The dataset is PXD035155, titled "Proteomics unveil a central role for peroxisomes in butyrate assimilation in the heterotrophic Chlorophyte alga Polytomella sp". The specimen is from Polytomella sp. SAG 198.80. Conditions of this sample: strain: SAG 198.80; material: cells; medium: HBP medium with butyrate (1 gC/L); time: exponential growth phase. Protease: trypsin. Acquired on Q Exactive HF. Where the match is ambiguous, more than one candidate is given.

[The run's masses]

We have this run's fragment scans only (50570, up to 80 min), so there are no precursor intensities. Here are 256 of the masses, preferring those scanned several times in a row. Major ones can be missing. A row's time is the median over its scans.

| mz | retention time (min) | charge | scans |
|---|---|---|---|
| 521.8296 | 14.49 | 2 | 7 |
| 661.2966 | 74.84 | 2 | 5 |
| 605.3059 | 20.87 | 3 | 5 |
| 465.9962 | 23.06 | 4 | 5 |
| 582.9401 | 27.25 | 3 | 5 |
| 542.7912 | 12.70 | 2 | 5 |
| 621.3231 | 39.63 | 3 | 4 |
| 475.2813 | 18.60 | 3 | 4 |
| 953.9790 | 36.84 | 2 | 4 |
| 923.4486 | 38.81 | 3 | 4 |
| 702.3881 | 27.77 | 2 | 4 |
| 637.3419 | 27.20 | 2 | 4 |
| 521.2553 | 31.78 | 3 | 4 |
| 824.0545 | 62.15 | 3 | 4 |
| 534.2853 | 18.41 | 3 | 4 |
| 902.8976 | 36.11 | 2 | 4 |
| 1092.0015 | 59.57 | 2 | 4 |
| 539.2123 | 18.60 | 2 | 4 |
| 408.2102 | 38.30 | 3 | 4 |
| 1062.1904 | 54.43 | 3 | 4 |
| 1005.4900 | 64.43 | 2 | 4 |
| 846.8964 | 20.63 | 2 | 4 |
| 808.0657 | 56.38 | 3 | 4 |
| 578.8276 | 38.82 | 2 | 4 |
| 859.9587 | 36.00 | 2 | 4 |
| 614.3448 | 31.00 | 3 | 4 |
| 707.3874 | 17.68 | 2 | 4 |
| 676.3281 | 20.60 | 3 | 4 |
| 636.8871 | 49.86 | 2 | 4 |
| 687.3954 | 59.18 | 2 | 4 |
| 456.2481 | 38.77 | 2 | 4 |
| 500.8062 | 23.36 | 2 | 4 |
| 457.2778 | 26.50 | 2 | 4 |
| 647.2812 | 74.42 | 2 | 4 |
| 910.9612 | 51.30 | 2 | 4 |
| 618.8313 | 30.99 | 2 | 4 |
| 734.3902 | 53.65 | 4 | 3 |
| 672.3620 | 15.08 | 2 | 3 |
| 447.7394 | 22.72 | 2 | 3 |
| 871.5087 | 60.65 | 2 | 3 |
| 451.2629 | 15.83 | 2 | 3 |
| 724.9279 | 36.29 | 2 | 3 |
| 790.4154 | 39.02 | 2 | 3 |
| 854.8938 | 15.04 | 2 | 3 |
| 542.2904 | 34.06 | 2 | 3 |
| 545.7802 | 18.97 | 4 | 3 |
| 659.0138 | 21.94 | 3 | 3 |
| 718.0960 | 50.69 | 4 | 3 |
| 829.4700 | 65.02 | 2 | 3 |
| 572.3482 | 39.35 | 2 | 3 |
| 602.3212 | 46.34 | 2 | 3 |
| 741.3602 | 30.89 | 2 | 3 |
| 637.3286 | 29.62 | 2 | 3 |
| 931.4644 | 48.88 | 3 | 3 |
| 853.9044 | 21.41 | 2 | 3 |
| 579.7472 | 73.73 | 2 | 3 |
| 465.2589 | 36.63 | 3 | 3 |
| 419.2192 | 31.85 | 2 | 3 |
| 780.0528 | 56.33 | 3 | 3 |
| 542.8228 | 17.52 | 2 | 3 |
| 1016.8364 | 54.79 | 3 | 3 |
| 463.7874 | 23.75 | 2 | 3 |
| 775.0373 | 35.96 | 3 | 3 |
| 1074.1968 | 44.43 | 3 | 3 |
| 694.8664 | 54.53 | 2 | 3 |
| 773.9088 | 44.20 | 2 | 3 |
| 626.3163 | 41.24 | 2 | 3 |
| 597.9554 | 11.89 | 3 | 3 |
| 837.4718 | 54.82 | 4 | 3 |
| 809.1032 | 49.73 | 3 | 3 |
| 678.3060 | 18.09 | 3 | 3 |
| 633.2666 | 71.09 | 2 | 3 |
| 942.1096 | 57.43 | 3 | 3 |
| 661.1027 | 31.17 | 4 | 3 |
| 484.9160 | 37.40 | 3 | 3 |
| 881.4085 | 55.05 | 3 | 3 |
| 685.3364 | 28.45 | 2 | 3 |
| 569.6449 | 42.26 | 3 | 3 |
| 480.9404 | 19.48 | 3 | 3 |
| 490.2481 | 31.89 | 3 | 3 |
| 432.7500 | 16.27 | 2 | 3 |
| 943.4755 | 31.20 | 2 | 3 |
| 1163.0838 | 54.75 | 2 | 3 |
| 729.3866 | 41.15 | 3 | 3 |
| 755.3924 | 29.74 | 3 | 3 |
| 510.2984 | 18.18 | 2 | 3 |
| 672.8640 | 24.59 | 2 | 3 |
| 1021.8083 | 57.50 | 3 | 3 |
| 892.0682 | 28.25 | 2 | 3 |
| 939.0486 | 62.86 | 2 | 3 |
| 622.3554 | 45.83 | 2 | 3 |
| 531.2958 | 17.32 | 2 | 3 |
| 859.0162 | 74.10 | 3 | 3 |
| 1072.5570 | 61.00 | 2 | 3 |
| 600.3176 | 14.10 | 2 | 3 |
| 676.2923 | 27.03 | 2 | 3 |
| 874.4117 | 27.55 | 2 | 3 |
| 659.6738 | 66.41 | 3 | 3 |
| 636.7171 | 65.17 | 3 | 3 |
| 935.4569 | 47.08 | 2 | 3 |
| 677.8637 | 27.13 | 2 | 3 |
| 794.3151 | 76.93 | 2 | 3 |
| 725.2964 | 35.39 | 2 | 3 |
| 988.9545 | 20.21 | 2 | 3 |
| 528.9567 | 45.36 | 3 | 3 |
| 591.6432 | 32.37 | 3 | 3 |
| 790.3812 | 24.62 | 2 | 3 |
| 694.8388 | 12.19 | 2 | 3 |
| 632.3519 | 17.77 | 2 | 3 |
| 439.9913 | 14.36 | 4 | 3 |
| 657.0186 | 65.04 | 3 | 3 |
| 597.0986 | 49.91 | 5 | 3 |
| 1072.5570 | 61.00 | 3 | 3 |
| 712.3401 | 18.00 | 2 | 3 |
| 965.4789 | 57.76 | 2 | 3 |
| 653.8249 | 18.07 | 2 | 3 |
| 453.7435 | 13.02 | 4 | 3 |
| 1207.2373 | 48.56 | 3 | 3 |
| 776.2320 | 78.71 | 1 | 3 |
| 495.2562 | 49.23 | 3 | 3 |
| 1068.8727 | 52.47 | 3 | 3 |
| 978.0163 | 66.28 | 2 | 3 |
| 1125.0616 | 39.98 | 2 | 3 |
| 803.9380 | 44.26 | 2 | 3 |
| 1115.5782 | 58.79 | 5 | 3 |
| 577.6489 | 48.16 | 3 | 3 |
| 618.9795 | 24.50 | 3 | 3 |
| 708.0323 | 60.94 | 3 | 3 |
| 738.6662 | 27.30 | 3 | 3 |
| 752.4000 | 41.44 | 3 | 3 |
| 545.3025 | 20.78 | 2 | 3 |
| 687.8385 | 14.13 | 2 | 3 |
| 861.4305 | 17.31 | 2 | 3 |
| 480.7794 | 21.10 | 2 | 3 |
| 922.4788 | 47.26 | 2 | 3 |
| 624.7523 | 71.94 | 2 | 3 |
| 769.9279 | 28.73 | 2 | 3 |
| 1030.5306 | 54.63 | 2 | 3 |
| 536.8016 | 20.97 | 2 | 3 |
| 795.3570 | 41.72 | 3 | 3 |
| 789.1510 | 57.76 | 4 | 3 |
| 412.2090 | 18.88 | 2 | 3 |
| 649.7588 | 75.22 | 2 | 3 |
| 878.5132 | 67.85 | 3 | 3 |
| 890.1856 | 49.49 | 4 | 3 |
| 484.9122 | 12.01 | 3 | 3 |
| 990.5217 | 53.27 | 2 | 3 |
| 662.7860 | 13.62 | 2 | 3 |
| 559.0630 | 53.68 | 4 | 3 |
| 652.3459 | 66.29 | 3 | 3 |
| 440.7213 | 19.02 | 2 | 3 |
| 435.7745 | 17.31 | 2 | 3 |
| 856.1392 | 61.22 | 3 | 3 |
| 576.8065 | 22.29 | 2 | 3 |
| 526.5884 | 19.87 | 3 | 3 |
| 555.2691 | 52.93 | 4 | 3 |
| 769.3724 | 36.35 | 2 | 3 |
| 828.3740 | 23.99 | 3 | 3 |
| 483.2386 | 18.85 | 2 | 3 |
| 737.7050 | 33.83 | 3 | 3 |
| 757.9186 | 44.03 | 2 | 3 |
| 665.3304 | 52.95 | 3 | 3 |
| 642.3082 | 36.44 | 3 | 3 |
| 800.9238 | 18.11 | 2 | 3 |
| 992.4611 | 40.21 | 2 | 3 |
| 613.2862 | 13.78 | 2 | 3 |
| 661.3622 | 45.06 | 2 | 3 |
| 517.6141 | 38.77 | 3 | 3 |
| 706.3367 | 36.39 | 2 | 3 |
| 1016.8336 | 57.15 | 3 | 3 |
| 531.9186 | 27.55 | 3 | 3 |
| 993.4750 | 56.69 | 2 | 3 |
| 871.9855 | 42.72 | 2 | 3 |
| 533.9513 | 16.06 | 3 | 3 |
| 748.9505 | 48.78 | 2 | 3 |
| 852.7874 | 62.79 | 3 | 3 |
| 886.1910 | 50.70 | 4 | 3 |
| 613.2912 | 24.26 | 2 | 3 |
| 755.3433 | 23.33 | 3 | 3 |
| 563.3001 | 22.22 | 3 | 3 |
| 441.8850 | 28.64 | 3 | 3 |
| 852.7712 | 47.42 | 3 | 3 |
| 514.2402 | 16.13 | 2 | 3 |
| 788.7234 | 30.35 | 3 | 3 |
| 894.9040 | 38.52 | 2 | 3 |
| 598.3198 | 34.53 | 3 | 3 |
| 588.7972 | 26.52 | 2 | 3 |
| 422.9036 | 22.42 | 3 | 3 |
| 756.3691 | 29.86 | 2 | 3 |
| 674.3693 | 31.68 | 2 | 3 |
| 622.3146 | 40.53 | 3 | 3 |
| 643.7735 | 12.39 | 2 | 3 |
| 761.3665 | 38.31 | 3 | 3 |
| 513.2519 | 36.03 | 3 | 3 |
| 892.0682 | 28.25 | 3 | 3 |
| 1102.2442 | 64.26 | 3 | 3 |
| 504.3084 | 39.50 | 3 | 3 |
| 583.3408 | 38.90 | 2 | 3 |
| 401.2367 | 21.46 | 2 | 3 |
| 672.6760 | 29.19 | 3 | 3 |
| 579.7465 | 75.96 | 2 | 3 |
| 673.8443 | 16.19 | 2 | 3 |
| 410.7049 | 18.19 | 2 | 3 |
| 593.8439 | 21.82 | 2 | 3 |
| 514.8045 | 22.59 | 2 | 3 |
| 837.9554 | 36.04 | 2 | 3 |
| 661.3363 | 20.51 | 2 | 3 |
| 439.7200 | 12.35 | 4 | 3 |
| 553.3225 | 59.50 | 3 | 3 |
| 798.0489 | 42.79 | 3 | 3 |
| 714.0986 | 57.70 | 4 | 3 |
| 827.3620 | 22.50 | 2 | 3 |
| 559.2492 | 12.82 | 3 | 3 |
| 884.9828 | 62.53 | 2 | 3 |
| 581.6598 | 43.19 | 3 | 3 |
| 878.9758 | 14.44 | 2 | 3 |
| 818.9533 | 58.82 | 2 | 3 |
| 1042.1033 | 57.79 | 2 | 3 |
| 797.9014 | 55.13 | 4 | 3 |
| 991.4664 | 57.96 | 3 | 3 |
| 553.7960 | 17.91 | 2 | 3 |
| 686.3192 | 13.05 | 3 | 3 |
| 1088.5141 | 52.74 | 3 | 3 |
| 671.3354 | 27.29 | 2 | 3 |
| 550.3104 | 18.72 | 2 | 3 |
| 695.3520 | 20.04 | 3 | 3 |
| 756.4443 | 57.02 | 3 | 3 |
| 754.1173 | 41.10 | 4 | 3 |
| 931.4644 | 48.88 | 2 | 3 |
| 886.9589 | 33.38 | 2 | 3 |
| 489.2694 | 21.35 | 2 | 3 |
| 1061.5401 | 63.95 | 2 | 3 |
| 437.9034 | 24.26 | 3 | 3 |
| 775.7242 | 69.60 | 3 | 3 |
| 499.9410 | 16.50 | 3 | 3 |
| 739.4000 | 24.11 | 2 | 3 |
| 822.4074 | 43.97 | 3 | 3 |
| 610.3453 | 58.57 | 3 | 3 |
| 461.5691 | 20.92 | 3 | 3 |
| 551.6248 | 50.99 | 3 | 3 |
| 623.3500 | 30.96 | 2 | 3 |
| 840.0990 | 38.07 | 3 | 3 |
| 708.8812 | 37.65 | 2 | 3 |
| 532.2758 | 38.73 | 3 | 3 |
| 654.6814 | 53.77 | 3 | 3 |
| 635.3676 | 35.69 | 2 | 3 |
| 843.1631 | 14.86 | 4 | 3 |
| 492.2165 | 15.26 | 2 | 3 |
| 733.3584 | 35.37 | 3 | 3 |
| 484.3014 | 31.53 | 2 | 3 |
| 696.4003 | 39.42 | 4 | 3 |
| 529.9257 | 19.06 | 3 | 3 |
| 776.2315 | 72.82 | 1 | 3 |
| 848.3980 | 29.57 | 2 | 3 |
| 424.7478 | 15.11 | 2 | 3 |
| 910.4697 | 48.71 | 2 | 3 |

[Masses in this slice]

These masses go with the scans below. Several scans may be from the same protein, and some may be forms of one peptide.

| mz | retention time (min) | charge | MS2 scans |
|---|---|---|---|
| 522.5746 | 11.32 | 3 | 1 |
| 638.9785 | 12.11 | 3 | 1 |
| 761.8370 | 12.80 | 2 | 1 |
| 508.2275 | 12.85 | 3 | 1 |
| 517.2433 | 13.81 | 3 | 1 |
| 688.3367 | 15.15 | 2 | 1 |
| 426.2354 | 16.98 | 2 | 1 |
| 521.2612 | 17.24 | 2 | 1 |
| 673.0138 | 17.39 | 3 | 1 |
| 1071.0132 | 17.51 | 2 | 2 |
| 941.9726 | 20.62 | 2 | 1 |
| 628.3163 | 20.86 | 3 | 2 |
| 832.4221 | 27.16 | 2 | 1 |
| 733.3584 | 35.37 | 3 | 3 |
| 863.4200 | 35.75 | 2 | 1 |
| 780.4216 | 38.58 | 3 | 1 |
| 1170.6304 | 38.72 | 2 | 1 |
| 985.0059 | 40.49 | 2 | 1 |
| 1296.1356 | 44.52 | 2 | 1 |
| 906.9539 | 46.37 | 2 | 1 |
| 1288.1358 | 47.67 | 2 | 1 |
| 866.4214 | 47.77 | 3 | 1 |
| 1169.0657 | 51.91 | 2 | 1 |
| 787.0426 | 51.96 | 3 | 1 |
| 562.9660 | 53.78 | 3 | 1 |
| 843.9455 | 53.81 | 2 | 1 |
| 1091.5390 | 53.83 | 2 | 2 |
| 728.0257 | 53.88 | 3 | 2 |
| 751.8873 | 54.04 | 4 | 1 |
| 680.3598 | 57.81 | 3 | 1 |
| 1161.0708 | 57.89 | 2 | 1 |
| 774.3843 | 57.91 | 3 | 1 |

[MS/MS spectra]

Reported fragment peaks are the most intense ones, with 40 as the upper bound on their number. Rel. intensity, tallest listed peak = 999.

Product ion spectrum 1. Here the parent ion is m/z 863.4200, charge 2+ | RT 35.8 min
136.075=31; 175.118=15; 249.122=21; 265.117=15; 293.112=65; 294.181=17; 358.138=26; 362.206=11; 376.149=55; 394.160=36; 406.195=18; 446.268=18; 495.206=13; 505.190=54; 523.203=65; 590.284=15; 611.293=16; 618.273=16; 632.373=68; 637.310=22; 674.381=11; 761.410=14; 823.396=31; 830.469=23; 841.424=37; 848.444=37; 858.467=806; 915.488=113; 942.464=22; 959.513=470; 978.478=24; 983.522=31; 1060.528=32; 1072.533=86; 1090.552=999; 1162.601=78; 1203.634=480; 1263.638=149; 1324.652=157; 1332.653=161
Marked peaks: {"y1 +R": 175.118, "y4 +GLT": 446.268, "y6 +SV": 632.373, "y7 +E": 761.410, "y8 +P": 858.467, "y9 +T": 959.513, "y10 +M": 1090.552, "y11 +I": 1203.634, "b3 +ETY": 394.160, "b4 +E": 523.203, "y10-H2O": 1072.533, "b3-H2O": 376.149, "b4-H2O": 505.190, "b5-H2O": 618.273, "a4": 495.206, "internal TY": 265.117, "internal YE": 293.112, "internal YEI": 406.195, "imm. Y": 136.075}
Assignment: ETYEIMTPESVGLTR (98%)

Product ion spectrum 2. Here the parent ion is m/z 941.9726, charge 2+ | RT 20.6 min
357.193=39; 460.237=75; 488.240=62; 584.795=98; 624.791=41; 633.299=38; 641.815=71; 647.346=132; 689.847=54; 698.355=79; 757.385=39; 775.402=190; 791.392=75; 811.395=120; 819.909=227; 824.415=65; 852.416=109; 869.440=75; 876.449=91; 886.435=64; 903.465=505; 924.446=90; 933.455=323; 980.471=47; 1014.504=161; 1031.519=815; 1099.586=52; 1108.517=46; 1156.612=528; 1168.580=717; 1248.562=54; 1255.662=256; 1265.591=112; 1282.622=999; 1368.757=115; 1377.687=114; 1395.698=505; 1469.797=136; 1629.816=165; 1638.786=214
Marked peaks: {"y7": 647.346, "y8 +Q": 775.402, "y9 +Q": 903.465, "y10 +Q": 1031.519, "y11 +H": 1168.580, "y11^2": 584.795, "y12 +N": 1282.622, "y12^2": 641.815, "y13 +L": 1395.698, "y13^2": 698.355, "y14^2 +W": 791.392, "y15 +G": 1638.786, "y15^2": 819.909, "y16^2 +I": 876.449, "b4": 488.240, "b7 +LNH": 852.416, "b8 +Q": 980.471, "b9 +Q": 1108.517, "y8-H2O": 757.385, "y9-NH3": 886.435, "y10-NH3": 1014.504, "y12-NH3": 1265.591, "y12-NH3^2": 633.299, "y13-H2O": 1377.687, "y13-NH3^2": 689.847, "y15-NH3^2": 811.395, "a4": 460.237, "parent-NH3^2": 933.455, "internal IGW": 357.193}
Assignment: MIGWLNHQQQSAATAAR (99%)
Looks chimeric with: DHC(cam)TLVGGGANQEAILAR, 2+, precursor 941.46. Ions: y11 1099.586, y12 1156.612, y14 1368.757, y15 1469.797

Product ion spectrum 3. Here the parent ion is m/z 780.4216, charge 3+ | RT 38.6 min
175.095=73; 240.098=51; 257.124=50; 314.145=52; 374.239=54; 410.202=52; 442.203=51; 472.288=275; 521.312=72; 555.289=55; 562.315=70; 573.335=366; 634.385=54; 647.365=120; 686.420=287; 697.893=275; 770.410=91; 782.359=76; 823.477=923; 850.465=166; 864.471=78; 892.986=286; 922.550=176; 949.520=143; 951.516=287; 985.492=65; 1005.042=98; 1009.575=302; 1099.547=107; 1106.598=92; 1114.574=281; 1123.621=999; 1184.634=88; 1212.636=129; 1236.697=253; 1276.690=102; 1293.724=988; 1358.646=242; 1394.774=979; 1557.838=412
Marked peaks: {"y4": 472.288, "y5 +T": 573.335, "y6 +I": 686.420, "y7 +H": 823.477, "y8 +V": 922.550, "y9 +S": 1009.575, "y10 +N": 1123.621, "y10^2": 562.315, "y11 +I": 1236.697, "y12 +G": 1293.724, "y12^2": 647.365, "y13 +T": 1394.774, "y13^2": 697.893, "y14 +Y": 1557.838, "y16^2 +GL": 864.471, "y17^2 +G": 892.986, "y18^2 +L": 949.520, "b3 +GQQ": 314.145, "b4 +Q": 442.203, "b5 +L": 555.289, "y10-NH3": 1106.598, "y12-NH3": 1276.690, "y14-H2O^2": 770.410, "y19-NH3^2": 1005.042, "internal QQ": 257.124}
Assignment: GQQQLGGLYTGINSVHITPLSR (99%)

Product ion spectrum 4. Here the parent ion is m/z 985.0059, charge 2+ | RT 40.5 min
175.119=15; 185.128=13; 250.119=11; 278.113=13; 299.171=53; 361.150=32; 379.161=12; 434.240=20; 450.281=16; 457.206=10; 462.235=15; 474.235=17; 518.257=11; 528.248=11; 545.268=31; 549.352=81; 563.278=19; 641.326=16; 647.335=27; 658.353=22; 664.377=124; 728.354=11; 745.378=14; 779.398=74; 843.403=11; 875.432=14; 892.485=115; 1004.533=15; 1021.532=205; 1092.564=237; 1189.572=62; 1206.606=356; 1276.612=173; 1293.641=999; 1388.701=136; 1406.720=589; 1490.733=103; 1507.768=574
Marked peaks: {"y1 +R": 175.119, "y3 +FK": 450.281, "y4 +V": 549.352, "y5 +D": 664.377, "y6 +D": 779.398, "y7 +L": 892.485, "y8 +E": 1021.532, "y9 +A": 1092.564, "y10 +N": 1206.606, "y11 +S": 1293.641, "y12 +L": 1406.720, "y13 +T": 1507.768, "b2 +AL": 185.128, "b3 +N": 299.171, "b4 +Y": 462.235, "b5 +T": 563.278, "y10-NH3": 1189.572, "y11-NH3": 1276.612, "y12-H2O": 1388.701, "y13-NH3": 1490.733, "b5-H2O": 545.268, "b6-H2O": 658.353, "b7-H2O": 745.378, "a4": 434.240, "internal NY-CO": 250.119, "internal NY": 278.113, "internal NYT-H2O": 361.150, "internal NYT": 379.161}
Assignment: ALNYTLSNAELDDVFKR (99%)

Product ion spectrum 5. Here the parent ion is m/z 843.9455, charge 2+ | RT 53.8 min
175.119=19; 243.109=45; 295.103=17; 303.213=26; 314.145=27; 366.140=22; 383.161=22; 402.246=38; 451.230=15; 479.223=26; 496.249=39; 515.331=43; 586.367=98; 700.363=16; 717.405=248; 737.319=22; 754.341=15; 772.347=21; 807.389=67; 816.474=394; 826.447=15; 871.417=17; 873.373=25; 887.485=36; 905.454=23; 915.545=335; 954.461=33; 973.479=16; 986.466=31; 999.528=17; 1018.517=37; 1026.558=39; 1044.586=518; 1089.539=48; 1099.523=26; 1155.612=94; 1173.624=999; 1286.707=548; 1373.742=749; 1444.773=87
Marked peaks: {"y1 +R": 175.119, "y3 +NL": 402.246, "y4 +I": 515.331, "y5 +A": 586.367, "y6 +M": 717.405, "y7 +V": 816.474, "y8 +V": 915.545, "y9 +E": 1044.586, "y10 +E": 1173.624, "y11 +L": 1286.707, "y12 +S": 1373.742, "y13 +A": 1444.773, "b3 +AGN": 243.109, "b4 +A": 314.145, "b8": 772.347, "b9 +V": 871.417, "y10-H2O": 1155.612, "b5-H2O": 383.161, "b6-H2O": 496.249, "b8-H2O": 754.341}
Assignment: AGNASLEEVVMAINLR (99%)

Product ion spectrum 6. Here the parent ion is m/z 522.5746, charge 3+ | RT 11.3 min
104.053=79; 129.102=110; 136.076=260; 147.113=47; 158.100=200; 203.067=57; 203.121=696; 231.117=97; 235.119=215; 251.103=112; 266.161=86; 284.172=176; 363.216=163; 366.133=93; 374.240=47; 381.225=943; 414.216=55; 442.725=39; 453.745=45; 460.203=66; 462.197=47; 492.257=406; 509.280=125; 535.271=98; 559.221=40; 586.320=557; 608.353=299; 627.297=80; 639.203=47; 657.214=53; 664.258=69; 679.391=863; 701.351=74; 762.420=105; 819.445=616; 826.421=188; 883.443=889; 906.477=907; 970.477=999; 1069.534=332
Marked peaks: {"y1 +K": 147.113, "y2 +H": 284.172, "y3 +P": 381.225, "y4 +Q": 509.280, "y5 +V": 608.353, "y6 +A": 679.391, "y7 +M(ox)": 826.421, "y8 +G": 883.443, "y9 +S": 970.477, "b2 +MV": 231.117, "y1-H2O": 129.102, "y2-H2O": 266.161, "y3-H2O": 363.216, "y4-NH3": 492.257, "y8-CH4SO": 819.445, "y9-CH4SO": 906.477, "a2": 203.121, "internal SD": 203.067, "internal PH": 235.119, "internal YS": 251.103, "imm. M": 104.053, "imm. Y": 136.076}
Assignment: MVSDYSGM(ox)AVQPHK (99%)

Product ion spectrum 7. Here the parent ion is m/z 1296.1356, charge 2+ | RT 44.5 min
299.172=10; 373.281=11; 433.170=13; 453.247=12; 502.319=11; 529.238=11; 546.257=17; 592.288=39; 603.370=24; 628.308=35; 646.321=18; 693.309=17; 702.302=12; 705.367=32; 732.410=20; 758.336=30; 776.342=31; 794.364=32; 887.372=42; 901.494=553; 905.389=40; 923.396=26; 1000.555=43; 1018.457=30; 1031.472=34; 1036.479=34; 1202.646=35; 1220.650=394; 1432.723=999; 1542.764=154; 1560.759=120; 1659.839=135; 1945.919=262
Marked peaks: {"y5": 592.288, "y6 +I": 705.367, "y8 +PV": 901.494, "y9 +V": 1000.555, "y11 +GY": 1220.650, "y13 +PD": 1432.723, "y14 +Q": 1560.759, "y15 +V": 1659.839, "y18 +GND": 1945.919, "b3 +NIA": 299.172, "b6 +M(ox)TV": 646.321, "b10": 1031.472, "y11-H2O": 1202.646, "y14-H2O": 1542.764, "b5-H2O": 529.238, "b6-H2O": 628.308, "internal PDGY": 433.170}
Assignment: NIAM(ox)TVGNDVQPDGYVPVIC(cam)GLSR (90%)

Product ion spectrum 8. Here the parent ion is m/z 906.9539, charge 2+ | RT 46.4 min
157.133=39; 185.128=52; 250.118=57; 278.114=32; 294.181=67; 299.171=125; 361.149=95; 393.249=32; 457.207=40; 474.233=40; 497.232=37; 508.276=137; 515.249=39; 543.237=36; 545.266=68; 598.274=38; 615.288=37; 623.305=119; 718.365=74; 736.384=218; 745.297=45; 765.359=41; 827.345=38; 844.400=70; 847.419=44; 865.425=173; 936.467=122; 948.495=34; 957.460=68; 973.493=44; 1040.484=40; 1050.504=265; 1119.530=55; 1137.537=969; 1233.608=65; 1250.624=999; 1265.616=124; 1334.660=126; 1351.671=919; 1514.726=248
Compared with scan 4, the neutral mass is about 156.10 Da lighter. Recurring here: scan 4's b2 and b3. Moved by the same mass: scan 4's y3 to 294.181 (y2 here), y4 to 393.249 (y3 here), y5 to 508.276 (y4 here), y6 to 623.305 (y5 here), y7 to 736.384 (y6 here).
Marked peaks: {"y2 +FK": 294.181, "y3 +V": 393.249, "y4 +D": 508.276, "y5 +D": 623.305, "y6 +L": 736.384, "y7 +E": 865.425, "y8 +A": 936.467, "y9 +N": 1050.504, "y10 +S": 1137.537, "y11 +L": 1250.624, "y12 +T": 1351.671, "y13 +Y": 1514.726, "b2 +AL": 185.128, "b3 +N": 299.171, "y7-H2O": 847.419, "y10-H2O": 1119.530, "y11-NH3": 1233.608, "b5-H2O": 545.266, "a2": 157.133, "internal NY-CO": 250.118, "internal NY": 278.114}
Assignment: ALNYTLSNAELDDVFK (99%)

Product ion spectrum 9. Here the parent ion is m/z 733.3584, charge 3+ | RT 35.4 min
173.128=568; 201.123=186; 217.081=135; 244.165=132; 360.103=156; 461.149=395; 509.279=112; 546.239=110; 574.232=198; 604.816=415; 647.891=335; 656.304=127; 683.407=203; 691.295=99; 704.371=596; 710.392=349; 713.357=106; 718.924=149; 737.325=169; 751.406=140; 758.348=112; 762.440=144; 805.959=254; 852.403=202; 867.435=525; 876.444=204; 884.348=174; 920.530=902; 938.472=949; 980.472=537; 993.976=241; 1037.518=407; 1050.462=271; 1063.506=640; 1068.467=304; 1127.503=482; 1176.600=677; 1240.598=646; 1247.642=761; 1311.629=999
Marked peaks: {"y2 +PK": 244.165, "y4 +HQ": 509.279, "y6 +EL": 751.406, "y8 +ND": 980.472, "y9 +M(ox)": 1127.503, "y10 +L": 1240.598, "y11 +A": 1311.629, "b2 +SI": 201.123, "b5 +TDE": 546.239, "y9-CH4SO": 1063.506, "y10-CH4SO": 1176.600, "a2": 173.128, "internal DED": 360.103, "internal TDED": 461.149}
Assignment: SITDEDILALM(ox)NDELHQPK (99%)

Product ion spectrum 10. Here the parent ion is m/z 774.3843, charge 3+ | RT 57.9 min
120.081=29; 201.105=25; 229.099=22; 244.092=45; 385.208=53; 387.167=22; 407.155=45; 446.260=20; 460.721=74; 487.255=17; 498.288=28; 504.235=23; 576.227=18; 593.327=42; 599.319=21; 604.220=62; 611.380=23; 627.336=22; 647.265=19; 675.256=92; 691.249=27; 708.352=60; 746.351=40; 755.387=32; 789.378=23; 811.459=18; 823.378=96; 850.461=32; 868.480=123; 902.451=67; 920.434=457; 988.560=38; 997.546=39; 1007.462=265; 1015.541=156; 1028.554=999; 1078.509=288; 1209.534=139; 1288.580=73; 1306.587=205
Marked peaks: {"y4": 446.260, "y5 +F": 593.327, "y6 +D": 708.352, "y7 +D": 823.378, "y8 +P": 920.434, "y8^2": 460.721, "y9 +S": 1007.462, "y9^2": 504.235, "y10 +A": 1078.509, "y11 +M": 1209.534, "y12 +P": 1306.587, "b4": 385.208, "b5 +I": 498.288, "b6 +I": 611.380, "b8 +EA": 811.459, "b9 +G": 868.480, "b10 +F": 1015.541, "y12-H2O": 1288.580, "b9-H2O": 850.461, "b10-H2O": 997.546, "internal PM-CO": 201.105, "internal PM": 229.099, "internal PMAS": 387.167, "internal PDDFE": 604.220, "internal PDDFEA": 675.256, "imm. F": 120.081}
Assignment: LGVDIIEAGFPMASPDDFEAVK (99%)

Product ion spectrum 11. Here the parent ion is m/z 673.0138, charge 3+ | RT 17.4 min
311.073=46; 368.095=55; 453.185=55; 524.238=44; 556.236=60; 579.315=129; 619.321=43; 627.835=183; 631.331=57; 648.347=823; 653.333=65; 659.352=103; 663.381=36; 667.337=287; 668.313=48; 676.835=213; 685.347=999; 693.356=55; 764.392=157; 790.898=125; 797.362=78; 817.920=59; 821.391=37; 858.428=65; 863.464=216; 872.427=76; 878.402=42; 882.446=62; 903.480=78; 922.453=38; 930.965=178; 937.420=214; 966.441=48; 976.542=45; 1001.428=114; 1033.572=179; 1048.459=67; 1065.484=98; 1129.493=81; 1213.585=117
Marked peaks: {"y5": 648.347, "y7 +DD": 878.402, "y13^2": 817.920, "y14^2 +E": 882.446, "y15^2 +P": 930.965, "b5": 659.352, "b10^2": 627.835, "b11^2 +D": 685.347, "b13^2 +PN": 790.898, "b14^2 +Y": 872.427, "y15-NH3^2": 922.453, "b10-NH3^2": 619.321, "b11-NH3^2": 676.835, "parent-NH3^3": 667.337}
Assignment: RPEYIPNRIDDPNYVR (99%)

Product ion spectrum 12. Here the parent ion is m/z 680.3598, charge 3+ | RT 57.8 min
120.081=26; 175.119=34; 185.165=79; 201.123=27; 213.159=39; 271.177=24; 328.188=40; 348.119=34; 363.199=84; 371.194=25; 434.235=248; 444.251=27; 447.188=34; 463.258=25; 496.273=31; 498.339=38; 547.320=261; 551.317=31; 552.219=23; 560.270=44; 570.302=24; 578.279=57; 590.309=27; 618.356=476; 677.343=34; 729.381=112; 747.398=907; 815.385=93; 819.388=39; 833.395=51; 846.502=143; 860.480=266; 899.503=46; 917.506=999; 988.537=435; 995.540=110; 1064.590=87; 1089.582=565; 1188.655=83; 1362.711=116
Marked peaks: {"y1 +R": 175.119, "y3 +ST": 363.199, "y4 +A": 434.235, "y5 +L": 547.320, "y6 +A": 618.356, "y7 +E": 747.398, "y8 +I": 860.480, "y9 +G": 917.506, "y10 +A": 988.537, "y11 +T": 1089.582, "y12 +V": 1188.655, "y14 +SS": 1362.711, "b2 +LV": 213.159, "b3 +D": 328.188, "b5 +YS": 578.279, "b6 +V": 677.343, "y7-H2O": 729.381, "y9-H2O": 899.503, "b5-H2O": 560.270, "b8-H2O": 833.395, "a2": 185.165, "internal VT": 201.123, "internal AGIE": 371.194}
Assignment: LVDYSVSSVTAGIEALASTR (99%)

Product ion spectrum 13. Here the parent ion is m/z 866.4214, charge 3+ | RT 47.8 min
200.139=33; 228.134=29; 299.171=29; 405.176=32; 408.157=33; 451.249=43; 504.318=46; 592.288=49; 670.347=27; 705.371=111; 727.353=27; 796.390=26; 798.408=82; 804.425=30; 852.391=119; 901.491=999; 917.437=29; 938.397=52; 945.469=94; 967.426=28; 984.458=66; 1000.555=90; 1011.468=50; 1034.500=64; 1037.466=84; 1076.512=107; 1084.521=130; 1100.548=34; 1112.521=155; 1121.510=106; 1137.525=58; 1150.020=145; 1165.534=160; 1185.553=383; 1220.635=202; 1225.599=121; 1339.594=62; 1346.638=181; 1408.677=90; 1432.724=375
Compared with scan 7, the neutral mass is about 5.99 Da heavier. Recurring here: scan 7's b3, y5, y6, y8, y9, y11 and y13. Moved by the same mass: that scan's b10 to 1037.466.
Marked peaks: {"y5": 592.288, "y6 +I": 705.371, "y8 +PV": 901.491, "y8^2": 451.249, "y9 +V": 1000.555, "y11 +GY": 1220.635, "y13 +PD": 1432.724, "y18^2": 984.458, "y20^2 +TV": 1084.521, "y22^2 +AM": 1185.553, "b2 +NI": 228.134, "b3 +A": 299.171, "b9": 938.397, "b10 +V": 1037.466, "b11 +Q": 1165.534, "a2": 200.139, "a11": 1137.525}
Assignment: NIAMTVGNDVQPDGYVPVIC(cam)GLSR, carrying a sodium ion in place of a proton (+21.982 Da) at an undetermined site (90%)

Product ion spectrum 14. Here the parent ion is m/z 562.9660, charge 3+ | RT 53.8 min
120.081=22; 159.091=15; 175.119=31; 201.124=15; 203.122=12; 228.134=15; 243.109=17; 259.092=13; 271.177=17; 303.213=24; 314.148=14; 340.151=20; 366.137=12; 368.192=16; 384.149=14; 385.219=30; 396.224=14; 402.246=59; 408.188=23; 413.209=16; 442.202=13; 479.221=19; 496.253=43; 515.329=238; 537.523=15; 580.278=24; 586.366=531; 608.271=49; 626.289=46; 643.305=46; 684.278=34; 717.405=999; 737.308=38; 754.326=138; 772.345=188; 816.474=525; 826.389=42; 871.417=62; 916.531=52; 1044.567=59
Same neutral mass as scan 5, in a different charge state and at about the same time. Recurring here: that scan's b8, b9, y1, y3, y4, y5, y6 and y7.
Marked peaks: {"y1 +R": 175.119, "y3 +NL": 402.246, "y4 +I": 515.329, "y5 +A": 586.366, "y6 +M": 717.405, "y7 +V": 816.474, "b3 +AGN": 243.109, "b4 +A": 314.148, "b7 +SLE": 643.305, "b8 +E": 772.345, "b9 +V": 871.417, "y2-NH3": 271.177, "y3-NH3": 385.219, "b5-NH3": 384.149, "b6-H2O": 496.253, "b8-H2O": 754.326, "internal SL": 201.124, "internal IN": 228.134, "internal EE": 259.092}
Assignment: AGNASLEEVVMAINLR (99%)

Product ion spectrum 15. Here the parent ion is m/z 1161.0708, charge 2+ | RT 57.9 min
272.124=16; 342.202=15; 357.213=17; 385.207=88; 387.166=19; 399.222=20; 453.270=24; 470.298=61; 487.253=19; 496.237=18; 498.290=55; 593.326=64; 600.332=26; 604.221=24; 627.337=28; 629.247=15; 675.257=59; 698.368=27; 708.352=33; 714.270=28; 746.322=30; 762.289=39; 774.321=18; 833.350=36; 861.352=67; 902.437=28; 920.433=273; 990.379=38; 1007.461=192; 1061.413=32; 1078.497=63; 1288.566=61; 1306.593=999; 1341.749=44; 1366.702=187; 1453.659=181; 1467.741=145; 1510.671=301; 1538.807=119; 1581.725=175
Same neutral mass as scan 10, at another charge and at about the same time. Recurring here: scan 10's b4, b5, y5, y6, y8, y9, y10 and y12.
Marked peaks: {"y5": 593.326, "y6 +D": 708.352, "y8 +PD": 920.433, "y9 +S": 1007.461, "y10 +A": 1078.497, "y12 +PM": 1306.593, "y13 +F": 1453.659, "y14 +G": 1510.671, "y15 +A": 1581.725, "b4": 385.207, "b5 +I": 498.290, "a4": 357.213, "a5": 470.298, "internal GVD": 272.124, "internal DII": 342.202, "internal PMAS": 387.166, "internal PDDFE": 604.221, "internal PDDFEA": 675.257}
Assignment: LGVDIIEAGFPMASPDDFEAVK (99%)

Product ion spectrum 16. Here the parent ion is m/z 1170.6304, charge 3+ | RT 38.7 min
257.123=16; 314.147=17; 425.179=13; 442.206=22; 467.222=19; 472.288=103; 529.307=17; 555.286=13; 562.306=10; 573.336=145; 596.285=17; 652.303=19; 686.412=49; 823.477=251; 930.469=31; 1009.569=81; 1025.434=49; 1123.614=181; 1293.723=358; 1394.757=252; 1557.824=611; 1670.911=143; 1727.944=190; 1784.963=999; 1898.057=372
Compared with scan 3, the neutral mass is about 1170.63 Da heavier. Shared peaks include scan 3's y6, y7, y9, y10, y10^2, y12, y13 and y14.
Marked peaks: {"y4": 472.288, "y5 +T": 573.336, "y6 +I": 686.412, "y7 +H": 823.477, "y9 +SV": 1009.569, "y10 +N": 1123.614, "y10^2": 562.306, "y12 +GI": 1293.723, "y13 +T": 1394.757, "y14 +Y": 1557.824, "y15 +L": 1670.911, "y16 +G": 1727.944, "y17 +G": 1784.963, "y18 +L": 1898.057, "internal QQ": 257.123, "internal GQQ": 314.147}
Assignment: EEVVM(ox)AINLRGQQQLGGLYTGINSVHITPLSR (90%)

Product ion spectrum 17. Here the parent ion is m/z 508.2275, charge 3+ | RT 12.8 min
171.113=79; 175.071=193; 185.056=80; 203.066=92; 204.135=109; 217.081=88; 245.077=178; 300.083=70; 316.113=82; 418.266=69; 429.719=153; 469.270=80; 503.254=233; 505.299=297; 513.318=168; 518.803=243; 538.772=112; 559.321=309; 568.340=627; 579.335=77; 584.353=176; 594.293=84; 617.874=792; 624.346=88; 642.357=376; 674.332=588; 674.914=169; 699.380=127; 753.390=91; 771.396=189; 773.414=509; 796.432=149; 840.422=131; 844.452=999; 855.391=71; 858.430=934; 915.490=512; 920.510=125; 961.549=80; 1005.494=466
Marked peaks: {"y2 +GK": 204.135, "y4 +TL": 418.266, "y5 +S": 505.299, "y6 +H": 642.357, "y7 +E": 771.396, "y8 +S": 858.430, "y8^2": 429.719, "y9 +F": 1005.494, "y9^2": 503.254, "y10^2 +A": 538.772, "b2 +DS": 203.066, "y6-H2O": 624.346, "y7-H2O": 753.390, "y8-H2O": 840.422, "y11-H2O^2": 594.293, "b2-H2O": 185.056, "b3-H2O": 300.083, "a2": 175.071, "internal DEA": 316.113}
Assignment: DSDEAFSEHSTLGK (99%)
Looks chimeric with: DTPDAPGLAR, 2+, precursor 506.76. Ions: b2 217.081, y5 513.318, y6 584.353, y7 699.380, y8 796.432

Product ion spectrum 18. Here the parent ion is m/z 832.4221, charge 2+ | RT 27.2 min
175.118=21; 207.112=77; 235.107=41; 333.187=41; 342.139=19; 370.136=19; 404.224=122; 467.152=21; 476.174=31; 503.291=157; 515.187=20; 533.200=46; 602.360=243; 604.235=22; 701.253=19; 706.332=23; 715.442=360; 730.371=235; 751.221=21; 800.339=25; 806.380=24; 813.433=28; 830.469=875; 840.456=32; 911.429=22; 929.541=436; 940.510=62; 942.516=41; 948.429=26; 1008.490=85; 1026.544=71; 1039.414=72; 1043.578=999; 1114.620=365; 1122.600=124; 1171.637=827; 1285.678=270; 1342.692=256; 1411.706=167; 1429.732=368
Marked peaks: {"y1 +R": 175.118, "y3 +SA": 333.187, "y4 +A": 404.224, "y5 +V": 503.291, "y6 +V": 602.360, "y7 +I": 715.442, "y8 +D": 830.469, "y9 +V": 929.541, "y10 +N": 1043.578, "y11 +A": 1114.620, "y12 +G": 1171.637, "y13 +N": 1285.678, "y14 +G": 1342.692, "y15 +S": 1429.732, "b2 +SF": 235.107, "y10-NH3": 1026.544, "b5-NH3": 476.174, "b6-NH3": 533.200, "b7-NH3": 604.235, "a2": 207.112}
Assignment: SFSGNGANVDIVVASAR (99%)

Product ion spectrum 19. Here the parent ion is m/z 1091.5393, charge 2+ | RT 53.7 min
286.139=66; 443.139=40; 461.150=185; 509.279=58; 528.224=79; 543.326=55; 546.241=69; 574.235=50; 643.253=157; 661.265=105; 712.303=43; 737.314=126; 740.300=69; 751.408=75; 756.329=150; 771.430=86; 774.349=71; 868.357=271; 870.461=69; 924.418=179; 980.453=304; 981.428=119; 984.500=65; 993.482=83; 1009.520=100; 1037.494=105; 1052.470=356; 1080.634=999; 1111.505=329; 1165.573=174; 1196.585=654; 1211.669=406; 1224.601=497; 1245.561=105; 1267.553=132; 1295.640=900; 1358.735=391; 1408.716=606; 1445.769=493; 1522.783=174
Against scan 9, this peptide measures about 15.99 Da lighter. Shared peaks include scan 9's b5, y4 and y6. Moved by the same mass: that scan's y9 to 1111.505, y10 to 1224.601, y11 to 1295.640.
Marked peaks: {"y4": 509.279, "y6 +EL": 751.408, "y9 +MND": 1111.505, "y10 +L": 1224.601, "y11 +A": 1295.640, "y12 +L": 1408.716, "b5": 546.241, "b6 +D": 661.265, "b7 +I": 774.349, "b5-H2O": 528.224, "b6-H2O": 643.253, "b7-H2O": 756.329, "internal TDED": 461.150}
Assignment: SITDEDILALMNDELHQPK (90%)

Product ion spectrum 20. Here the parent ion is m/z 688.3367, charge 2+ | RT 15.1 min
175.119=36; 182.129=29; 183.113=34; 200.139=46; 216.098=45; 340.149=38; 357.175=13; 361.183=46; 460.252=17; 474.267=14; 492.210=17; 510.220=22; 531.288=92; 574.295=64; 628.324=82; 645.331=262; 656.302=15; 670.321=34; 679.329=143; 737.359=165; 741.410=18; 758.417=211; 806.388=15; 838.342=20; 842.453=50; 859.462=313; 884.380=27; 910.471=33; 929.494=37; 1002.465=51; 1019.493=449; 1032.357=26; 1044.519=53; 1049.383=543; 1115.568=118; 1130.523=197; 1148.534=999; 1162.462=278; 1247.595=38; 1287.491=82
Marked peaks: {"y1 +R": 175.119, "y3 +GE": 361.183, "y4 +I": 474.267, "y5 +G": 531.288, "y6 +N": 645.331, "y7 +I": 758.417, "y8 +T": 859.462, "y9 +C(cam)": 1019.493, "y10 +E": 1148.534, "y11 +V": 1247.595, "b3 +QVE": 357.175, "y9-NH3": 1002.465, "y10-H2O": 1130.523, "b3-NH3": 340.149, "a2": 200.139, "parent-H2O^2": 679.329}
Assignment: QVEC(cam)TINGIGER (99%)

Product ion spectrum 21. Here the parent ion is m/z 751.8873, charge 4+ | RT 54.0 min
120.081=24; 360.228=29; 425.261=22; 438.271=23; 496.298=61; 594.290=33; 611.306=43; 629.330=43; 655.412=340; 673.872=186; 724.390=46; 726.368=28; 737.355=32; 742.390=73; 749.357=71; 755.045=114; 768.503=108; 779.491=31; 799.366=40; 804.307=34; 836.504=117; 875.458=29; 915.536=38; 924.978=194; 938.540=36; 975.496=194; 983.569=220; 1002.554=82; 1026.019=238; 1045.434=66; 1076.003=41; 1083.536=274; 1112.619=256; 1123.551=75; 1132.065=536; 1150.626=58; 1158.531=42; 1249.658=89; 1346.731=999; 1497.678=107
Marked peaks: {"y3 +HLR": 425.261, "y4 +A": 496.298, "y7 +GLI": 779.491, "y8 +G": 836.504, "y9 +F": 983.569, "y10 +E": 1112.619, "y11 +H": 1249.658, "y12 +P": 1346.731, "y12^2": 673.872, "y16^2": 924.978, "y17^2 +T": 975.496, "y18^2 +T": 1026.019, "y19^2 +D": 1083.536, "y20^2 +P": 1132.065, "y20^3": 755.045, "b7": 629.330, "y20-NH3^2": 1123.551, "b7-H2O": 611.306, "b8-H2O": 724.390, "b20-H2O^2": 1076.003, "internal LNIP": 438.271, "imm. F": 120.081}
Assignment: AGATTLNIPDTTGW(diox)NLPHEFGGLIAHLR (85%)

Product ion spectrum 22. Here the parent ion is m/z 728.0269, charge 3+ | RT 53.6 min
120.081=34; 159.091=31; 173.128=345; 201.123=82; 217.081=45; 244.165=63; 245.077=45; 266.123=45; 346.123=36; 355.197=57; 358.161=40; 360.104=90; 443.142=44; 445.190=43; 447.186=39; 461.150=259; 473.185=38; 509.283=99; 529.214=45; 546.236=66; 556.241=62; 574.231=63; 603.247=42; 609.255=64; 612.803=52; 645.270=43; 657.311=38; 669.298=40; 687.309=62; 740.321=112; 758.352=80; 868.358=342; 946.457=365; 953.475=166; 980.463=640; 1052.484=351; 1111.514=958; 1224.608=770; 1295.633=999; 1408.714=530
The same neutral mass as scan 19, at another charge and at about the same time. Shared peaks include scan 19's b5, y4, y9, y10, y11 and y12.
Marked peaks: {"y2 +PK": 244.165, "y4 +HQ": 509.283, "y8": 980.463, "y9 +M": 1111.514, "y10 +L": 1224.608, "y10^2": 612.803, "y11 +A": 1295.633, "y12 +L": 1408.714, "b2 +SI": 201.123, "b5 +TDE": 546.236, "y3-NH3": 355.197, "a2": 173.128, "internal TD": 217.081, "internal DE": 245.077, "internal HQ": 266.123, "internal TDE": 346.123, "internal EDI": 358.161, "internal DED": 360.104, "internal TDED": 461.150, "internal DEDI": 473.185}
Assignment: SITDEDILALMNDELHQPK (99%)

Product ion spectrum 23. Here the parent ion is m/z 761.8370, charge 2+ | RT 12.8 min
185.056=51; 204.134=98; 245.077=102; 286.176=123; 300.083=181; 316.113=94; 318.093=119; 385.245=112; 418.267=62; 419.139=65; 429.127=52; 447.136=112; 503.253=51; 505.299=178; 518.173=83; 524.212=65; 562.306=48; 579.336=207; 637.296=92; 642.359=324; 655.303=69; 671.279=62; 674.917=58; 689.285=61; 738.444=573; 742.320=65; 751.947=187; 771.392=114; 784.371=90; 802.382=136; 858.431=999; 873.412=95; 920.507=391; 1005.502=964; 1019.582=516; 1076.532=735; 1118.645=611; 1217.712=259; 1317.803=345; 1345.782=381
The same neutral mass as scan 17, in a different charge state and at about the same time. Recurring here: scan 17's y2, y4, y5, y6, y7, y8, y9 and y9^2.
Marked peaks: {"y2 +GK": 204.134, "y4 +TL": 418.267, "y5 +S": 505.299, "y6 +H": 642.359, "y7 +E": 771.392, "y8 +S": 858.431, "y9 +F": 1005.502, "y9^2": 503.253, "y10 +A": 1076.532, "b3 +DSD": 318.093, "b4 +E": 447.136, "b5 +A": 518.173, "b2-H2O": 185.056, "b3-H2O": 300.083, "b4-H2O": 429.127, "a4": 419.139, "internal DE": 245.077, "internal DEA": 316.113}
Assignment: DSDEAFSEHSTLGK (99%)

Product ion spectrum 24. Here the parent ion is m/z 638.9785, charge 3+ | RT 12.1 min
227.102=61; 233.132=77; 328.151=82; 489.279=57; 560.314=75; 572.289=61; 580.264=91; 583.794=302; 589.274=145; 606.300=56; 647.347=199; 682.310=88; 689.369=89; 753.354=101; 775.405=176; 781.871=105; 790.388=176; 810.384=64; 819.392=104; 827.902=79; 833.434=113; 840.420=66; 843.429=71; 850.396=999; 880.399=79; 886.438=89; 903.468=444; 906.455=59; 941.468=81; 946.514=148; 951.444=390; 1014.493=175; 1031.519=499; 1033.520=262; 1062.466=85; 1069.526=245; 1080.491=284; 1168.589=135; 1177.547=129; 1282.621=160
Against scan 2, the neutral mass is about 31.98 Da heavier. Shared peaks include scan 2's y7, y8, y9, y10, y11 and y12.
Marked peaks: {"y5": 489.279, "y6 +A": 560.314, "y7 +S": 647.347, "y8 +Q": 775.405, "y9 +Q": 903.468, "y10 +Q": 1031.519, "y11 +H": 1168.589, "y12 +N": 1282.621, "y15^2 +GW(ox)L": 827.902, "y9-NH3": 886.438, "y10-NH3": 1014.493, "y14-H2O^2": 790.388, "y15-NH3^2": 819.392, "a2": 233.132}
Assignment: M(ox)IGW(ox)LNHQQQSAATAAR (70%)

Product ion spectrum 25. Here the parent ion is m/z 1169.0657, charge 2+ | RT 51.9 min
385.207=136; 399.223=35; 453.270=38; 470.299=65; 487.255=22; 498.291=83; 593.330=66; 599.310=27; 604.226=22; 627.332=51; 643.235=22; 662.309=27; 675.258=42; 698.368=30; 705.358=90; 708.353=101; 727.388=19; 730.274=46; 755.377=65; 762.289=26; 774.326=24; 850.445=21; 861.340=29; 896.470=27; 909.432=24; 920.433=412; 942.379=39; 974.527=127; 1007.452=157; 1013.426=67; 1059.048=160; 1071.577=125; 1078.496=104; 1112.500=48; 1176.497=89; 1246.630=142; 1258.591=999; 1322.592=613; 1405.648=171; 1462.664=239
Against scan 10, this peptide measures about 15.99 Da heavier. Recurring here: scan 10's b4, b5, y5, y6, y8, y9 and y10. Moved by the same mass: that scan's y12 to 1322.592.
Marked peaks: {"y5": 593.330, "y6 +D": 708.353, "y8 +PD": 920.433, "y9 +S": 1007.452, "y10 +A": 1078.496, "y12 +PM(ox)": 1322.592, "b4": 385.207, "b5 +I": 498.291, "y12-CH4SO": 1258.591, "a5": 470.299, "internal PDDFE": 604.226, "internal PDDFEA": 675.258}
Assignment: LGVDIIEAGFPM(ox)ASPDDFEAVK (90%)

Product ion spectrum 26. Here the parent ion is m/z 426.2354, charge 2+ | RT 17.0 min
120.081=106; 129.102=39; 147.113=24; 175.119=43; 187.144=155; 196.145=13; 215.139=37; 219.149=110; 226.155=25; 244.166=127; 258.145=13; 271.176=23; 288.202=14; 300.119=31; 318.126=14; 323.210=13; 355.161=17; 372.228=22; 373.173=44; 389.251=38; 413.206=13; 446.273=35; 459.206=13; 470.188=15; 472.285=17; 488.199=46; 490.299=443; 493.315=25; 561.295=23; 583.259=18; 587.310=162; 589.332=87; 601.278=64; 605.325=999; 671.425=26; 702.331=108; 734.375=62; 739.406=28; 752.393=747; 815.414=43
Marked peaks: {"y1 +R": 175.119, "y2 +L": 288.202, "y3 +T": 389.251, "y4 +T": 490.299, "y5 +D": 605.325, "y6 +F": 752.393, "y2-NH3": 271.176, "y3-NH3": 372.228, "y4-H2O": 472.285, "y5-H2O": 587.310, "a2": 219.149, "internal TL-CO": 187.144, "internal TL": 215.139, "imm. F": 120.081}
Assignment: VFDTTLR (99%)

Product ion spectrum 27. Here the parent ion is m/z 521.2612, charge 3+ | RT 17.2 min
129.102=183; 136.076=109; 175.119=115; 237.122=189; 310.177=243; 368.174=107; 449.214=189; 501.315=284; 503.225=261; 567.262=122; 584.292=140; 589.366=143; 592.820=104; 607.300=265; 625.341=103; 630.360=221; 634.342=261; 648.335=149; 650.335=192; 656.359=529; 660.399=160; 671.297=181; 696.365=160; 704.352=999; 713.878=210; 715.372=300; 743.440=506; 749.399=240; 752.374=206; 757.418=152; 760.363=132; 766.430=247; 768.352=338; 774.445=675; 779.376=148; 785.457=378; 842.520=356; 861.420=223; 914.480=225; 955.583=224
Marked peaks: {"y6": 760.363, "y7 +T": 861.420, "b3 +VHM": 368.174, "y1-H2O": 129.102, "y6-CH4SO": 696.365}
Assignment: VHMFLATSEIHM(ox)K picked at isotope +2 (50%)

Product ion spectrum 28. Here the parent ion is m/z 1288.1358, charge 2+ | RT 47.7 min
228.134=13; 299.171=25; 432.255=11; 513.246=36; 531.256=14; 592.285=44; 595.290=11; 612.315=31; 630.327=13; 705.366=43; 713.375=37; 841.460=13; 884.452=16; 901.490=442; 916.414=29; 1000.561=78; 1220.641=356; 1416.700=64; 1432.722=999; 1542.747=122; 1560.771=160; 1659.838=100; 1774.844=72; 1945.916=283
Against scan 7, the neutral mass is about 16.00 Da lighter. The peaks in common include that scan's y6, y8, y9, y11, y13, y14, y15 and y18. Shifted by that mass: scan 7's b6 to 630.327.
Marked peaks: {"y4": 432.255, "y5 +C(cam)": 592.285, "y6 +I": 705.366, "y8 +PV": 901.490, "y9 +V": 1000.561, "y11 +GY": 1220.641, "y13 +PD": 1432.722, "y14 +Q": 1560.771, "y15 +V": 1659.838, "y18 +GND": 1945.916, "b2 +NI": 228.134, "b3 +A": 299.171, "b5 +MT": 531.256, "b6 +V": 630.327, "b9 +GND": 916.414, "b5-H2O": 513.246, "b6-H2O": 612.315}
Assignment: NIAMTVGNDVQPDGYVPVIC(cam)GLSR (99%)

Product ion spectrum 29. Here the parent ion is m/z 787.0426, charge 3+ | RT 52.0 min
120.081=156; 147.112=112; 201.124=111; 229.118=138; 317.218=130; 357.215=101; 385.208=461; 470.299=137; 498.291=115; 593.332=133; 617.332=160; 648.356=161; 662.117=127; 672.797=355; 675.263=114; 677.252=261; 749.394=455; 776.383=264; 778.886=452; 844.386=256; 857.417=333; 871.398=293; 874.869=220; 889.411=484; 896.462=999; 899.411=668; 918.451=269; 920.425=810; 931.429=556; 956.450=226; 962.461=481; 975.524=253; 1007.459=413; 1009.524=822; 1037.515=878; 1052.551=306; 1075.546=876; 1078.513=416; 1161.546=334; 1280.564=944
Marked peaks: {"y1 +K": 147.112, "y3 +AV": 317.218, "y5 +FE": 593.332, "y8 +PDD": 920.425, "y9 +S": 1007.459, "y10 +A": 1078.513, "y16^2": 874.869, "y17^2 +I": 931.429, "b4": 385.208, "b5 +I": 498.291, "b10": 1037.515, "y11-CH4SO": 1161.546, "y17-CH4SO^2": 899.411, "a4": 357.215, "a5": 470.299, "internal PDDFEA": 675.263, "imm. F": 120.081}
Assignment: LGVDIIEAGFPM(ox)ASPDDFEAVK, carrying a sodium ion in place of a proton (+21.982 Da) at an undetermined site (40%)

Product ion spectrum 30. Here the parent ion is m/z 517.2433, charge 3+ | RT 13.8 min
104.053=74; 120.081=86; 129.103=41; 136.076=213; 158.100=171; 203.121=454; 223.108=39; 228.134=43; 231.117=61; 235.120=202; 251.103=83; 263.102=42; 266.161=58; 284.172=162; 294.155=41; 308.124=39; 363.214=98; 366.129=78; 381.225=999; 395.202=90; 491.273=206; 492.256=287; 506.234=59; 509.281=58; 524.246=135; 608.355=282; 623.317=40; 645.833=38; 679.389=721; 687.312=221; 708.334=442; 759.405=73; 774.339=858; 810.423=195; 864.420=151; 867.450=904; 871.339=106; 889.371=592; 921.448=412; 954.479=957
Compared with scan 6, the neutral mass is about 15.99 Da lighter. The peaks in common include that scan's b2, y2, y3, y4, y5 and y6. Moved by the same mass: scan 6's y7 to 810.423, y8 to 867.450, y9 to 954.479.
Marked peaks: {"y2 +HK": 284.172, "y3 +P": 381.225, "y4 +Q": 509.281, "y5 +V": 608.355, "y6 +A": 679.389, "y7 +M": 810.423, "y8 +G": 867.450, "y9 +S": 954.479, "b2 +MV": 231.117, "b8": 871.339, "y1-H2O": 129.103, "y2-H2O": 266.161, "y3-H2O": 363.214, "y4-H2O": 491.273, "y4-NH3": 492.256, "a2": 203.121, "internal YS-CO": 223.108, "internal VQ": 228.134, "internal PH": 235.120, "internal YS": 251.103, "internal YSG": 308.124, "internal SDY": 366.129, "imm. M": 104.053, "imm. Y": 136.076}
Assignment: MVSDYSGMAVQPHK (99%)

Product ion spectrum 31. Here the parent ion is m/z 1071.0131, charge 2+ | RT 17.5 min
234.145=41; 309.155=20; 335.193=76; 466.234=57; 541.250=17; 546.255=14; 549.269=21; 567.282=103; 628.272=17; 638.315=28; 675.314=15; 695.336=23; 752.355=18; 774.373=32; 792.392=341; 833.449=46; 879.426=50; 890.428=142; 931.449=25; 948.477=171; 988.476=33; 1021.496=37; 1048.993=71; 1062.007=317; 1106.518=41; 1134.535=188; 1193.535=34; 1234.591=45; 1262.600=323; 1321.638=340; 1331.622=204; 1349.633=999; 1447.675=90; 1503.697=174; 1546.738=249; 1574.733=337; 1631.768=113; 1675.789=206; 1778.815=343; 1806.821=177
Marked peaks: {"y2 +SK": 234.145, "y3 +T": 335.193, "y4 +M": 466.234, "y5 +T": 567.282, "y6 +A": 638.315, "y7 +G": 695.336, "y8 +P": 792.392, "y9 +S": 879.426, "y12 +GEQ": 1193.535, "y17^2": 890.428, "y19^2 +FD": 1021.496, "b7": 833.449, "b8 +D": 948.477, "b10 +GE": 1134.535, "b11 +Q": 1262.600, "b12 +S": 1349.633, "b12^2": 675.314, "b14 +PG": 1503.697, "b14^2": 752.355, "b15 +A": 1574.733, "b16 +T": 1675.789, "b17 +M": 1806.821, "y5-H2O": 549.269, "y8-H2O": 774.373, "y14-NH3": 1447.675, "b5-H2O": 546.255, "b8-NH3": 931.449, "b9-NH3": 988.476, "b12-H2O": 1331.622, "a12": 1321.638, "a15": 1546.738, "parent-H2O^2": 1062.007}
Assignment: VFDTTLRDGEQSPGATMTSK (99%)

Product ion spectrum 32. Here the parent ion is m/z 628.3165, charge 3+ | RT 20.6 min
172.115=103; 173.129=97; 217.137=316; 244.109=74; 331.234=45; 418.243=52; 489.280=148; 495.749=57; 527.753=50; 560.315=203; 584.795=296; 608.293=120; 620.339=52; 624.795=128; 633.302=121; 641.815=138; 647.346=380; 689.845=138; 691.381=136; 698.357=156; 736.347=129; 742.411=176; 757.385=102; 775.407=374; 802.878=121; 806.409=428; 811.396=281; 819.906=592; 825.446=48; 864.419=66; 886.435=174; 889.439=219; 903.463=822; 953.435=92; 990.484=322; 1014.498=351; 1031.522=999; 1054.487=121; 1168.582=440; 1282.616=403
The same neutral mass as scan 2, at another charge and at about the same time. The peaks in common include scan 2's y9, y10, y11, y11^2, y12, y12^2, y13^2 and y15^2.
Marked peaks: {"y4": 418.243, "y5 +A": 489.280, "y6 +A": 560.315, "y7 +S": 647.346, "y8 +Q": 775.407, "y9 +Q": 903.463, "y10 +Q": 1031.522, "y11 +H": 1168.582, "y11^2": 584.795, "y12 +N": 1282.616, "y12^2": 641.815, "y13^2 +L": 698.357, "y15^2 +GW": 819.906, "y9-NH3": 886.435, "y10-NH3": 1014.498, "y12-NH3^2": 633.302, "y13-NH3^2": 689.845, "y15-NH3^2": 811.396, "a2": 217.137, "internal GW": 244.109}
Assignment: MIGWLNHQQQSAATAAR (99%)
Looks chimeric with: SLTM(ox)DAM(ox)AALAK, 2+, precursor 627.81. Ions: y3 331.234, y6 620.339, y7 691.381, y8 806.409, y10 1054.487

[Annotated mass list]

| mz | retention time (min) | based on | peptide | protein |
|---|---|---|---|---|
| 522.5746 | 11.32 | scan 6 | MVSDYSGM(ox)AVQPHK | 2-isopropylmalate synthase (A0A7S0VD69) |
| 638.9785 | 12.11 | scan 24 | M(ox)IGW(ox)LNHQQQSAATAAR (uncertain) | 2-isopropylmalate synthase (A0A7S0VD69), if the peptide is right |
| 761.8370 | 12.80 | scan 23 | DSDEAFSEHSTLGK | 2-isopropylmalate synthase (A0A7S0VD69) |
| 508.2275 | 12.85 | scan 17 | DSDEAFSEHSTLGK | 2-isopropylmalate synthase (A0A7S0VD69) |
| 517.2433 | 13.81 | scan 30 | MVSDYSGMAVQPHK | 2-isopropylmalate synthase (A0A7S0VD69) |
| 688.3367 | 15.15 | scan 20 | QVEC(cam)TINGIGER | 2-isopropylmalate synthase (A0A7S0VD69) |
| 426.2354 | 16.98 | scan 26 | VFDTTLR | 2-isopropylmalate synthase (A0A7S0VD69) |
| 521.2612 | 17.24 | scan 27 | VHMFLATSEIHM(ox)K picked at isotope +2 (uncertain) | 2-isopropylmalate synthase (A0A7S0VD69), if the peptide is right |
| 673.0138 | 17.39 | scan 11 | RPEYIPNRIDDPNYVR | 2-isopropylmalate synthase (A0A7S0VD69) |
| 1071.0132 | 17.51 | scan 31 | VFDTTLRDGEQSPGATMTSK | 2-isopropylmalate synthase (A0A7S0VD69) |
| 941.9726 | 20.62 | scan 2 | MIGWLNHQQQSAATAAR | 2-isopropylmalate synthase (A0A7S0VD69) |
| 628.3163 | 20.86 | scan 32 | MIGWLNHQQQSAATAAR | 2-isopropylmalate synthase (A0A7S0VD69) |
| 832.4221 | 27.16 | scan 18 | SFSGNGANVDIVVASAR | 2-isopropylmalate synthase (A0A7S0VD69) |
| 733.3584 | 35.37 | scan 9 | SITDEDILALM(ox)NDELHQPK | 2-isopropylmalate synthase (A0A7S0VD69) |
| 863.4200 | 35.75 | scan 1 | ETYEIMTPESVGLTR | 2-isopropylmalate synthase (A0A7S0VD69) |
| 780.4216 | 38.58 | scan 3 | GQQQLGGLYTGINSVHITPLSR | 2-isopropylmalate synthase (A0A7S0VD69) |
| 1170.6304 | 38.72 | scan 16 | EEVVM(ox)AINLRGQQQLGGLYTGINSVHITPLSR | 2-isopropylmalate synthase (A0A7S0VD69) |
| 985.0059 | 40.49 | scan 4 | ALNYTLSNAELDDVFKR | 2-isopropylmalate synthase (A0A7S0VD69) |
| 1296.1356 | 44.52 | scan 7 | NIAM(ox)TVGNDVQPDGYVPVIC(cam)GLSR | 2-isopropylmalate synthase (A0A7S0VD69) |
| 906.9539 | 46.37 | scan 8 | ALNYTLSNAELDDVFK | 2-isopropylmalate synthase (A0A7S0VD69) |
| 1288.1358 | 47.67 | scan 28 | NIAMTVGNDVQPDGYVPVIC(cam)GLSR | 2-isopropylmalate synthase (A0A7S0VD69) |
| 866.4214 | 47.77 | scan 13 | NIAMTVGNDVQPDGYVPVIC(cam)GLSR, carrying a sodium ion in place of a proton (+21.982 Da) at an undetermined site | 2-isopropylmalate synthase (A0A7S0VD69) |
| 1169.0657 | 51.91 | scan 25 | LGVDIIEAGFPM(ox)ASPDDFEAVK | 2-isopropylmalate synthase (A0A7S0VD69) |
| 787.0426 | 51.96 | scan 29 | LGVDIIEAGFPM(ox)ASPDDFEAVK plus a sodium ion in place of a proton (+21.982 Da), site not determined (only a guess) | 2-isopropylmalate synthase (A0A7S0VD69), if the peptide is right |
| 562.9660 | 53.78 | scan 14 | AGNASLEEVVMAINLR | 2-isopropylmalate synthase (A0A7S0VD69) |
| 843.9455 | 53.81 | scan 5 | AGNASLEEVVMAINLR | 2-isopropylmalate synthase (A0A7S0VD69) |
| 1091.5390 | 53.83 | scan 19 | SITDEDILALMNDELHQPK | 2-isopropylmalate synthase (A0A7S0VD69) |
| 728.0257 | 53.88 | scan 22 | SITDEDILALMNDELHQPK | 2-isopropylmalate synthase (A0A7S0VD69) |
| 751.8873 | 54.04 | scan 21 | AGATTLNIPDTTGW(diox)NLPHEFGGLIAHLR | 2-isopropylmalate synthase (A0A7S0VD69) |
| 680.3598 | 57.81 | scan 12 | LVDYSVSSVTAGIEALASTR | 2-isopropylmalate synthase (A0A7S0VD69) |
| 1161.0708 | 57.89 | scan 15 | LGVDIIEAGFPMASPDDFEAVK | 2-isopropylmalate synthase (A0A7S0VD69) |
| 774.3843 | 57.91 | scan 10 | LGVDIIEAGFPMASPDDFEAVK | 2-isopropylmalate synthase (A0A7S0VD69) |

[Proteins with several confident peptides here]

- Scans 1, 2, 3, 4, 5, 6, 7, 8, 9, 10, 11, 12, 13, 14, 15, 16, 17, 18, 19, 20, 21, 22, 23, 25, 26, 28, 30, 31 and 32: 19 peptides of 2-isopropylmalate synthase (PPAR00522_LOCUS18002, A0A7S0VD69, Polytomella parva). These scans cover residues 44-79, 91-136, 223-250, 286-349, 373-387, 411-427, 437-455, 514-533, 542-555, 559-575 and 584-600 of its 606 residues. Scans 24, 27 and 29 may belong here too.